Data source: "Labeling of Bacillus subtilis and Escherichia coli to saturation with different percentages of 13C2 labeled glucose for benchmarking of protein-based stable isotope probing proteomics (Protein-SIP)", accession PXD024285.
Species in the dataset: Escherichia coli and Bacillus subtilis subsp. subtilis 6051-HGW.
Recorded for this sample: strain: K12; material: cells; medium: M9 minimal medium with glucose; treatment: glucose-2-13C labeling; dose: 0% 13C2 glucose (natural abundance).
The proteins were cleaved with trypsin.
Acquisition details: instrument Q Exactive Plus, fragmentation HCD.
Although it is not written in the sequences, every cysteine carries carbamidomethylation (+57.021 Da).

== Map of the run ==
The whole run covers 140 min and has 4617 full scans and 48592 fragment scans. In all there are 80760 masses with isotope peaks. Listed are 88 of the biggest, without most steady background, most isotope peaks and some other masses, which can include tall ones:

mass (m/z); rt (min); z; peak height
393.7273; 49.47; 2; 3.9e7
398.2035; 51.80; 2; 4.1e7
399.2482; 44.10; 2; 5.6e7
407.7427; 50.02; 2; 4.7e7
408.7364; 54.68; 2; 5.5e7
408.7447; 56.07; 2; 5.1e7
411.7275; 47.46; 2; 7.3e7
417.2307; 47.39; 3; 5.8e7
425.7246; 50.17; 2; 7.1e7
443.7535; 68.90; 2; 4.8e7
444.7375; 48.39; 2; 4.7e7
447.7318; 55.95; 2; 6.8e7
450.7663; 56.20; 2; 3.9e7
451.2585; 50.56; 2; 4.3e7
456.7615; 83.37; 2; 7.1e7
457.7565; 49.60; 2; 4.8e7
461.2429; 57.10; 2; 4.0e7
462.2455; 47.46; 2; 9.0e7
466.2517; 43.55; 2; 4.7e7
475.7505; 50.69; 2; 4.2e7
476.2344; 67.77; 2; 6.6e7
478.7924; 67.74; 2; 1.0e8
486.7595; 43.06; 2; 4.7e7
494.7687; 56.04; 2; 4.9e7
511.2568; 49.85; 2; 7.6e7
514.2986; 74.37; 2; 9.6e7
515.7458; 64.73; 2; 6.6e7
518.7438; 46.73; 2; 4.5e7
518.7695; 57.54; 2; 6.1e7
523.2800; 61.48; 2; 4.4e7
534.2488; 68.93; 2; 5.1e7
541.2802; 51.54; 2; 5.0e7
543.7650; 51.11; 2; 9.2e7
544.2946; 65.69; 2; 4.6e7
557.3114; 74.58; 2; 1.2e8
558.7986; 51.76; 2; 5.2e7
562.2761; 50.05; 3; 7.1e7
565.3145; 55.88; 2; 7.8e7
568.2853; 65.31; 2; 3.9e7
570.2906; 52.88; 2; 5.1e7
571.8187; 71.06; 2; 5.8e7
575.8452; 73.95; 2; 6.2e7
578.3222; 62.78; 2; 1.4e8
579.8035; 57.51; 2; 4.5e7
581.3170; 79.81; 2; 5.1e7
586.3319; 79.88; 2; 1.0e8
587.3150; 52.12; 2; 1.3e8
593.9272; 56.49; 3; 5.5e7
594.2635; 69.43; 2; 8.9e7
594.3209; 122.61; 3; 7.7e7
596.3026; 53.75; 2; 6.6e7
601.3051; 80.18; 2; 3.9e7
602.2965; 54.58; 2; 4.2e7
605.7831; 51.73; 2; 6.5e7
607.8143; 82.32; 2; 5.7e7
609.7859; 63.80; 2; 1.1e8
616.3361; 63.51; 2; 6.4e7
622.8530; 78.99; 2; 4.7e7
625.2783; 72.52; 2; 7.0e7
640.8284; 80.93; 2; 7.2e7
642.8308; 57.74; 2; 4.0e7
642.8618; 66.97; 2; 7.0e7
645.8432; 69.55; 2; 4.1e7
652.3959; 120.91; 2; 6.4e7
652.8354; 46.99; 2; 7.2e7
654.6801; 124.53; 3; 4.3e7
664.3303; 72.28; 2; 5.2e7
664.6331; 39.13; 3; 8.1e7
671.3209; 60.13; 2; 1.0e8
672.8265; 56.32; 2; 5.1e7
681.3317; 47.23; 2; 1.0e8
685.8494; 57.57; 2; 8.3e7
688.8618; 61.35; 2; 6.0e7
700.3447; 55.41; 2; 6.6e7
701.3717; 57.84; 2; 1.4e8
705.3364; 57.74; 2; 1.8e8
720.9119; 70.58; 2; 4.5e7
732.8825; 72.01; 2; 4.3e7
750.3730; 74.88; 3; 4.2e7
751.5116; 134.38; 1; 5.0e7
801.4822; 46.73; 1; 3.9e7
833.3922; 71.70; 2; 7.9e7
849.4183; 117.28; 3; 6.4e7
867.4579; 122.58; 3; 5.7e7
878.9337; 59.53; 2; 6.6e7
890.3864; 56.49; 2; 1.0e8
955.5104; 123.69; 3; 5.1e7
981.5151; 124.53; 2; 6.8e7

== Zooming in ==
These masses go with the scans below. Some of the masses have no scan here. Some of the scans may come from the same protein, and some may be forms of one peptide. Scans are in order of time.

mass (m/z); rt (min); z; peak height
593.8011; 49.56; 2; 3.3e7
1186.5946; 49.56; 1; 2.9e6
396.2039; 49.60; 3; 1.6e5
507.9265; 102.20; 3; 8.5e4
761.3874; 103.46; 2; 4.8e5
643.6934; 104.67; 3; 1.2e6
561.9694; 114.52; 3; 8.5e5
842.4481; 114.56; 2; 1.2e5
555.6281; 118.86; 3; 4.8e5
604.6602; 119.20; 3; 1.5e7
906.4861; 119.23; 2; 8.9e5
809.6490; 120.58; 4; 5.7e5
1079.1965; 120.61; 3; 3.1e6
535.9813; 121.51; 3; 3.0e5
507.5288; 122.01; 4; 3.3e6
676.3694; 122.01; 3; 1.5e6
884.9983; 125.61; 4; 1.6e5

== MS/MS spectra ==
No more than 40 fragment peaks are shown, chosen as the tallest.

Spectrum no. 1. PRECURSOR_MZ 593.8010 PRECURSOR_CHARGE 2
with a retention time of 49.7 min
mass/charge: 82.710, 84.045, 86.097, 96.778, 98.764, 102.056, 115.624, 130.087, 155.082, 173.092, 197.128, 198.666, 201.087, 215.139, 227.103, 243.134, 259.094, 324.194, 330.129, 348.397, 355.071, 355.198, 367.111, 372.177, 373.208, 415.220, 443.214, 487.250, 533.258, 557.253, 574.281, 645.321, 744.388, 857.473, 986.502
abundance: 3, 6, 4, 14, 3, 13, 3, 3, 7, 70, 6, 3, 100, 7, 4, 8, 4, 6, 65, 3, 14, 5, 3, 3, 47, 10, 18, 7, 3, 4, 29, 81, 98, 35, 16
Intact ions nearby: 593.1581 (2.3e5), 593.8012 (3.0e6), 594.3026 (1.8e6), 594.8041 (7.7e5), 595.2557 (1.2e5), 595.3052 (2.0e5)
Matched peaks: 84.05 [Imm-E-H2O], 86.10 [Imm-L/I], 102.06 [Imm-E], 130.09 [y1-NH3], 173.09 [a2], 201.09 [b2], 215.14 [EI-CO internal], 227.10 [PE internal], 243.13 [EI internal], 259.09 [EE internal], 330.13 [b3], 355.20 [y3-H2O], 372.18 [EEI internal], 373.21 [y3], 415.22 [a4], 443.21 [b4], 487.25 [y4], 557.25 [y5-NH3], 574.28 [y5], 645.32 [y6], 744.39 [y7], 857.47 [y8]
Top hit: AEEIVASNPEK
Probability correct: 0.99

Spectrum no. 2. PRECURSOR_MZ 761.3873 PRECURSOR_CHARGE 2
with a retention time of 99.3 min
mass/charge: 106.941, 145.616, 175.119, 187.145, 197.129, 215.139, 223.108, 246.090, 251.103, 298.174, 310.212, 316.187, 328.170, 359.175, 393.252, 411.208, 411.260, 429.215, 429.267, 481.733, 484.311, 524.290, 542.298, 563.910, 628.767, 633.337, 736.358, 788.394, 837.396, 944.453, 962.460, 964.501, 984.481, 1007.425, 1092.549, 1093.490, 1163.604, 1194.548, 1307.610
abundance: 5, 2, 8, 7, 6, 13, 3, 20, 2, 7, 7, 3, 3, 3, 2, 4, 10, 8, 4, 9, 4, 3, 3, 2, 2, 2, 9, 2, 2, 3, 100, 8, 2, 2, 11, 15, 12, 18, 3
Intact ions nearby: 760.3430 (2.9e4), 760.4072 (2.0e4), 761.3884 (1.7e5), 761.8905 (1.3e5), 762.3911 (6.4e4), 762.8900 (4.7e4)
Matched peaks: 175.12 [y1], 187.15 [a2], 197.13 [b2-H2O], 215.14 [b2], 298.17 [TLT-H2O internal], 310.21 [b3-H2O], 316.19 [TLT internal], 411.26 [b4-H2O], 429.27 [b4], 481.73 [y8 2+], 542.30 [b5-H2O], 736.36 [y6], 944.45 [y8-H2O], 962.46 [y8], 1093.49 [y9], 1194.55 [y10], 1307.61 [y11]
Top hit: LTLTMPETMSIER
Probability correct: 0.99

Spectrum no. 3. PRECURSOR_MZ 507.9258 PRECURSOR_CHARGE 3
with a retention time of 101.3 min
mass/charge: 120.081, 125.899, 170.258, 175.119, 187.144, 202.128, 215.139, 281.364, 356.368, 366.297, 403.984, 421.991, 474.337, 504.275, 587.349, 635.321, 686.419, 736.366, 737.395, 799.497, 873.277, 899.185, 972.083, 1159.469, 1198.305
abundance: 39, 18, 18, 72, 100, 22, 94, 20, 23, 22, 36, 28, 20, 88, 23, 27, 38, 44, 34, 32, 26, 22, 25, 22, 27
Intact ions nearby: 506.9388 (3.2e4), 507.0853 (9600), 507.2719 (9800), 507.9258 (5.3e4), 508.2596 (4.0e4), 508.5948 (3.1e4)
The same neutral mass as scan 2, at another charge, but 2 min later. Recurring here: scan 2's b2, y1 and y6.
Matched peaks: 175.12 [y1], 187.14 [a2], 215.14 [b2], 504.28 [y4], 635.32 [y5], 736.37 [y6]
Top hit: LTLTMPETMSIER
Probability correct: 0.90

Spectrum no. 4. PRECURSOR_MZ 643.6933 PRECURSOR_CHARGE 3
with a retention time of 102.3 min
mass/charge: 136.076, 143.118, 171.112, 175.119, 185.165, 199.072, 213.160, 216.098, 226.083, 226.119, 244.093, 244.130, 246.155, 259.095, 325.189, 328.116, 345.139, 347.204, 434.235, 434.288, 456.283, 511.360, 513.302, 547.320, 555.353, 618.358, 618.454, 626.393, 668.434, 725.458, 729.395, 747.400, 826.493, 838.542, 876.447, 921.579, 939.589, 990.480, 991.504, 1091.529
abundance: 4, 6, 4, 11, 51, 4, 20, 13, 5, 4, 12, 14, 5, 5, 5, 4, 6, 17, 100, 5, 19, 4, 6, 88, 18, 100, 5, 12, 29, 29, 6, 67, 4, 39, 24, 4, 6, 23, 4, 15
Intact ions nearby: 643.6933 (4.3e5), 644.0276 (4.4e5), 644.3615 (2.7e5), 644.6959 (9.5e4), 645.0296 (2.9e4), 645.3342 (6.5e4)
Matched peaks: 143.12 [IG-CO internal], 171.11 [IG internal], 175.12 [y1], 185.17 [a2], 213.16 [b2], 216.10 [TN internal], 226.08 [NE-H2O internal], 244.09 [NE internal], 244.13 [DK internal], 246.16 [y2], 259.10 [EE internal], 345.14 [TNE internal], 347.20 [y3], 434.24 [y4], 456.28 [b4], 547.32 [y5], 555.35 [b5], 618.36 [y6], 668.43 [b6], 725.46 [b7], 729.40 [y7-H2O], 747.40 [y7], 838.54 [b8], 876.45 [y8], 921.58 [b9-H2O], 939.59 [b9], 990.48 [y9], 1091.53 [y10]
Top hit: LVDKVIGITNEEAISTAR
Probability correct: 0.99

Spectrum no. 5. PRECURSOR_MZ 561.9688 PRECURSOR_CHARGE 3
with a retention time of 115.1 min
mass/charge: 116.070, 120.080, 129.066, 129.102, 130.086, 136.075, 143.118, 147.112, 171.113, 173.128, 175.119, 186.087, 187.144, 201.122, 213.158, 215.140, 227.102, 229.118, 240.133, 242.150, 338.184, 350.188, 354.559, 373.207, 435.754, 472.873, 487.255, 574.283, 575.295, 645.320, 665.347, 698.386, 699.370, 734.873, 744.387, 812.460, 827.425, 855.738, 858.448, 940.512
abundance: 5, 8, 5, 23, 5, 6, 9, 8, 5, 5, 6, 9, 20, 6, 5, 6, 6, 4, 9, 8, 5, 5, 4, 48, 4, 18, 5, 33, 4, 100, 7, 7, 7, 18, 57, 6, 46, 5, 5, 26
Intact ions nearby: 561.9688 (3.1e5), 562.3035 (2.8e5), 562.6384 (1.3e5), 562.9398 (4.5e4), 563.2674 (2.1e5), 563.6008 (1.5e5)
Compared with scan 1, this peptide measures about 497.30 Da heavier. Recurring here: scan 1's y3, y4, y5, y6 and y7. Moved by the same mass: scan 1's b2 to 698.39 (b7 here), b3 to 827.43 (b8 here), b4 to 940.51 (b9 here).
Matched peaks: 129.07 [b2], 129.10 [y1-H2O], 130.09 [y1-NH3], 143.12 [VA-CO internal], 147.11 [y1], 171.11 [VA internal], 213.16 [IV internal], 227.10 [PE internal], 242.15 [b3], 373.21 [y3], 487.26 [y4], 574.28 [y5], 645.32 [y6], 698.39 [b7], 744.39 [y7], 827.43 [b8], 940.51 [b9]
Top hit: GAIQKAEEIVASNPEK
Probability correct: 0.99

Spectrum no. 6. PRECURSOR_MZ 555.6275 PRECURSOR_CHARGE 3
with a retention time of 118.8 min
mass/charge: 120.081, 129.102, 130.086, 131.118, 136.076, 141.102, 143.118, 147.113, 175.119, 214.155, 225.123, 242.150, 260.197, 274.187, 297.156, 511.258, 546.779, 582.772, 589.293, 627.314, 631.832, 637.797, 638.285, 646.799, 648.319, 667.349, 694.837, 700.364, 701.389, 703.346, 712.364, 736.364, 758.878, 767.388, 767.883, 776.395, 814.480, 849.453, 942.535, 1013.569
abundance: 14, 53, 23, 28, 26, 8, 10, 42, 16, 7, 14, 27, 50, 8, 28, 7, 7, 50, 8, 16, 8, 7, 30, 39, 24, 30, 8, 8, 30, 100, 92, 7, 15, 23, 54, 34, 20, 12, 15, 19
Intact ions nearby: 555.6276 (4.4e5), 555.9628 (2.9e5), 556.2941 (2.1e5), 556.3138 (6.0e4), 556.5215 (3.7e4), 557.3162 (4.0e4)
Matched peaks: 120.08 [Imm-F], 129.10 [y1-H2O], 130.09 [y1-NH3], 147.11 [y1], 214.16 [a2], 225.12 [b2-NH3], 242.15 [b2], 260.20 [y2], 627.31 [y12 2+], 712.36 [y14 2+], 767.39 [y15-H2O 2+], 767.88 [y15-NH3 2+], 776.40 [y15 2+]
Top hit: IQGIGAGFIPANLDLK with a calcium ion in place of two protons (+37.947 Da) (unlocalised)
Probability correct: 0.40

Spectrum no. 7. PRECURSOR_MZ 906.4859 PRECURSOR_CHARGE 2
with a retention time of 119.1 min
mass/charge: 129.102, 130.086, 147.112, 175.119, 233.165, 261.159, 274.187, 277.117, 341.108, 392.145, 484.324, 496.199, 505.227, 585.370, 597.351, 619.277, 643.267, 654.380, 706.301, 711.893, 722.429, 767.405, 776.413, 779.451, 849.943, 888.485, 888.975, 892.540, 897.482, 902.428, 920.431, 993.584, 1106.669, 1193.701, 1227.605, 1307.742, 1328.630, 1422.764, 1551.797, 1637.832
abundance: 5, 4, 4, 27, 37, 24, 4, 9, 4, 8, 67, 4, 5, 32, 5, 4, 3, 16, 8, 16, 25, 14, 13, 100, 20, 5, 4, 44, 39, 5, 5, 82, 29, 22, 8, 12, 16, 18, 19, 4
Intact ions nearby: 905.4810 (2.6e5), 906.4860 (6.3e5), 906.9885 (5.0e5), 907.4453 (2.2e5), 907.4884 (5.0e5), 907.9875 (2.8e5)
Matched peaks: 175.12 [y1], 233.17 [a2], 261.16 [b2], 274.19 [y2], 277.12 [FE internal], 392.15 [FED internal], 484.32 [y4], 505.23 [b4], 585.37 [y5], 597.35 [y11 2+], 619.28 [b5], 654.38 [y12 2+], 706.30 [b6], 711.89 [y13 2+], 722.43 [y6], 767.41 [y14-H2O 2+], 776.41 [y14 2+], 779.45 [y7], 849.94 [y15 2+], 892.54 [y8], 897.48 [p-H2O 2+], 902.43 [b8-H2O], 920.43 [b8], 993.58 [y9], 1106.67 [y10], 1193.70 [y11], 1227.61 [b11], 1307.74 [y12], 1328.63 [b12], 1422.76 [y13], 1551.80 [y14], 1637.83 [b15]
Top hit: IFEDNSLTIGHTPLVR
Probability correct: 0.99

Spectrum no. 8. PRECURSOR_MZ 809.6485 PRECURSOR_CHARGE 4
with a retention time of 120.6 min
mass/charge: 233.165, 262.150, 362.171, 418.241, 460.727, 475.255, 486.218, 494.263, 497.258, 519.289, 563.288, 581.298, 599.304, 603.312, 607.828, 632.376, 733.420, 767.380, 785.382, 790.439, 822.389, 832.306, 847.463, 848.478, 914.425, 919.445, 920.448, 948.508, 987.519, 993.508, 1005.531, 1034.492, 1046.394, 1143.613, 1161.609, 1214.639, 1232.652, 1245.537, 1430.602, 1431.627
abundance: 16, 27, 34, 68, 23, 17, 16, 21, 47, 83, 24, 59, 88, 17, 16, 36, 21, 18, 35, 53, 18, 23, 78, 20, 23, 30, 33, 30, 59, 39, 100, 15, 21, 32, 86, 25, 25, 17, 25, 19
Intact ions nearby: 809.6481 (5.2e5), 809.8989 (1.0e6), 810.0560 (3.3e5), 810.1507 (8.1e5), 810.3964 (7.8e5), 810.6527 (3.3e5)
Matched peaks: 262.15 [y2], 362.17 [DVF internal], 418.24 [y4], 475.26 [DVFI internal], 486.22 [b5], 494.26 [y11-H2O 2+], 519.29 [y5], 581.30 [b6-H2O], 599.30 [b6], 607.83 [y14-H2O 2+], 632.38 [y6], 733.42 [y7], 785.38 [b7], 790.44 [y8], 847.46 [y9], 914.43 [b8], 948.51 [y10], 987.52 [y11-H2O], 1005.53 [y11], 1143.61 [y13-H2O], 1161.61 [y13], 1214.64 [y14-H2O], 1232.65 [y14], 1245.54 [b11], 1430.60 [b13]
Top hit: TTGPEIWEDTDGQVDVFIAGVGTGGTLTGVSR
Probability correct: 0.99

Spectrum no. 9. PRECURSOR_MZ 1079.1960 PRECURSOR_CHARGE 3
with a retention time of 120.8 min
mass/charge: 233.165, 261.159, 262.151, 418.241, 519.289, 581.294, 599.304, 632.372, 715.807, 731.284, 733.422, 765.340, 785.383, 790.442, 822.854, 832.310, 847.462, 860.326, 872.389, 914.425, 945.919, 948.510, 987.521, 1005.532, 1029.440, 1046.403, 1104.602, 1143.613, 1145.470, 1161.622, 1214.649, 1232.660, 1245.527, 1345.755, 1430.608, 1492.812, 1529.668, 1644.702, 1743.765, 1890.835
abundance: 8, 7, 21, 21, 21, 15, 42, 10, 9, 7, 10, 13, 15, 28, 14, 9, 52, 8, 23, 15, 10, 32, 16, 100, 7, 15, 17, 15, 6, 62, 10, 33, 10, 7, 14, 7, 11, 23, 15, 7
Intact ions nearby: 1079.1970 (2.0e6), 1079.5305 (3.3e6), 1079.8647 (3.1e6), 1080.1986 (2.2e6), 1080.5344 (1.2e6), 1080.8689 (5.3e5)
Same neutral mass as scan 8, in a different charge state and at about the same time. Recurring here: scan 8's y6, y7, y8, y9, y10, y11, y13 and y14.
Matched peaks: 233.17 [FI-CO internal], 261.16 [FI internal], 262.15 [y2], 418.24 [y4], 519.29 [y5], 581.29 [b6-H2O], 599.30 [b6], 632.37 [y6], 733.42 [y7], 785.38 [b7], 790.44 [y8], 847.46 [y9], 914.43 [b8], 948.51 [y10], 987.52 [y11-H2O], 1005.53 [y11], 1104.60 [y12], 1143.61 [y13-H2O], 1161.62 [y13], 1214.65 [y14-H2O], 1232.66 [y14], 1245.53 [b11], 1345.76 [y15], 1430.61 [b13], 1492.81 [y16], 1529.67 [b14], 1644.70 [b15], 1743.77 [b16], 1890.84 [b17]
Top hit: TTGPEIWEDTDGQVDVFIAGVGTGGTLTGVSR
Probability correct: 0.99

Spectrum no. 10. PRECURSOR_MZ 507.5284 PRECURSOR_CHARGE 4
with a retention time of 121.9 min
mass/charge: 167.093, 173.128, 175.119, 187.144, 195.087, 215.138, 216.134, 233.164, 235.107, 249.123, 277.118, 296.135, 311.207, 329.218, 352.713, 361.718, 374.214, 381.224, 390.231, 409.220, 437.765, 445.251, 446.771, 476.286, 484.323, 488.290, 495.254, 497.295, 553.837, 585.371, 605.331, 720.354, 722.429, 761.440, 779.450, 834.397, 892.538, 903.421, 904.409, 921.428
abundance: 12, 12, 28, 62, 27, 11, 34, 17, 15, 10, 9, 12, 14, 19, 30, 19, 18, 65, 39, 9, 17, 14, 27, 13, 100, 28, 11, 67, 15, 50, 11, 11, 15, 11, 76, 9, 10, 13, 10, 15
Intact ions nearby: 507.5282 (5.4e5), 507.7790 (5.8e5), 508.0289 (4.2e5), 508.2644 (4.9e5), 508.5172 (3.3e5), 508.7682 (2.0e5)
Relative to scan 7, this peptide measures about 215.13 Da heavier. Shared peaks include that scan's y1, y4, y5, y6, y7 and y8. Moved by the same mass: scan 7's b2 to 476.29 (b4 here), b4 to 720.35 (b6 here), b5 to 834.40 (b7 here), b6 to 921.43 (b8 here).
Matched peaks: 167.09 [GH-CO internal], 175.12 [y1], 187.14 [LT-CO internal], 195.09 [GH internal], 215.14 [LT internal], 216.13 [b2], 249.12 [FE-CO internal], 277.12 [FE internal], 296.14 [GHT internal], 311.21 [b3-H2O], 329.22 [b3], 352.71 [y6-H2O 2+], 361.72 [y6 2+], 381.22 [y7-H2O 2+], 390.23 [y7 2+], 409.22 [TIGH internal], 437.77 [y8-H2O 2+], 446.77 [y8 2+], 476.29 [b4], 484.32 [y4], 488.29 [y9-H2O 2+], 497.30 [y9 2+], 553.84 [y10 2+], 585.37 [y5], 605.33 [b5], 720.35 [b6], 722.43 [y6], 761.44 [y7-H2O], 779.45 [y7], 834.40 [b7], 892.54 [y8], 903.42 [b8-H2O], 904.41 [b8-NH3], 921.43 [b8]
Top hit: SKIFEDNSLTIGHTPLVR
Probability correct: 0.99

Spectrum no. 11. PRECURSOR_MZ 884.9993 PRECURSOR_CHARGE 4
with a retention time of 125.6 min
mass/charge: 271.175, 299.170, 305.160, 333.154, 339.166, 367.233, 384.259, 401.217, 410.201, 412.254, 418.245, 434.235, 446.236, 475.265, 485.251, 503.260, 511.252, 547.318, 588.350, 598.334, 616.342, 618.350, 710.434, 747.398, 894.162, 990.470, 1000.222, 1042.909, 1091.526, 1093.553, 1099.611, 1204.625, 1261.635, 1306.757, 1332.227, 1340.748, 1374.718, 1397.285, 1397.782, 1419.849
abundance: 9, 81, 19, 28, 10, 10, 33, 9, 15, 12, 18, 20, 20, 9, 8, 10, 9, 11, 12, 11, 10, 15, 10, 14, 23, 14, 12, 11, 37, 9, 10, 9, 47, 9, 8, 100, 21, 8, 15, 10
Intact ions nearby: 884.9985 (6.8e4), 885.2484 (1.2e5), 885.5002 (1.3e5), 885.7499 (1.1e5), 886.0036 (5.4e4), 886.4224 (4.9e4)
Relative to scan 4, the neutral mass is about 1607.91 Da heavier. Recurring here: scan 4's y4, y5, y6, y7 and y10.
Matched peaks: 271.18 [a3], 299.17 [b3], 333.15 [GAGF internal], 384.26 [a4], 412.25 [b4], 434.24 [y4], 511.25 [PANLD internal], 547.32 [y5], 618.35 [y6], 747.40 [y7], 894.16 [y25 3+], 1091.53 [y10], 1261.64 [y12], 1332.23 [y25-NH3 2+], 1340.75 [y25 2+], 1374.72 [y13], 1397.29 [y26 2+], 1397.78 [y26 2+ isotope]
Top hit: IQGIGAGFIPANLDLKLVDKVIGITNEEAISTAR
Probability correct: 0.90

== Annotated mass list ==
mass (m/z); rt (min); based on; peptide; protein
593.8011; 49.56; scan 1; AEEIVASNPEK; cysK
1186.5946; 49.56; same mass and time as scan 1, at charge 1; AEEIVASNPEK; cysK
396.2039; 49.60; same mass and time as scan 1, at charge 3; AEEIVASNPEK; cysK
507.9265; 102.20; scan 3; LTLTMPETMSIER; cysK
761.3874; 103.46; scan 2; LTLTMPETMSIER; cysK
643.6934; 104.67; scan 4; LVDKVIGITNEEAISTAR; cysK
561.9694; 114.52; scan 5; GAIQKAEEIVASNPEK; cysK
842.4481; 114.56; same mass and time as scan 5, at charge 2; GAIQKAEEIVASNPEK; cysK
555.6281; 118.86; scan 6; IQGIGAGFIPANLDLK with a calcium ion in place of two protons (+37.947 Da); the site is not settled (only a guess); cysK, if the peptide is right
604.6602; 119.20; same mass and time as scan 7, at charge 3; IFEDNSLTIGHTPLVR; cysK
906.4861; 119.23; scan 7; IFEDNSLTIGHTPLVR; cysK
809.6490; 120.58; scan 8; TTGPEIWEDTDGQVDVFIAGVGTGGTLTGVSR; cysK
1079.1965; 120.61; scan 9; TTGPEIWEDTDGQVDVFIAGVGTGGTLTGVSR; cysK
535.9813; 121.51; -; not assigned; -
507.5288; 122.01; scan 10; SKIFEDNSLTIGHTPLVR; cysK
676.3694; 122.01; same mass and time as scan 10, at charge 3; SKIFEDNSLTIGHTPLVR; cysK
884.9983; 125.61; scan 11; IQGIGAGFIPANLDLKLVDKVIGITNEEAISTAR; cysK

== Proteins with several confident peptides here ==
- Scans 1, 2, 3, 4, 5, 7, 8, 9, 10 and 11: 8 peptides of Cysteine synthase A (cysK, P0ABK6). These scans cover residues 2-19, 88-100, 122-137, 156-187 and 227-260 of its 323 residues. Scan 6 may belong here too.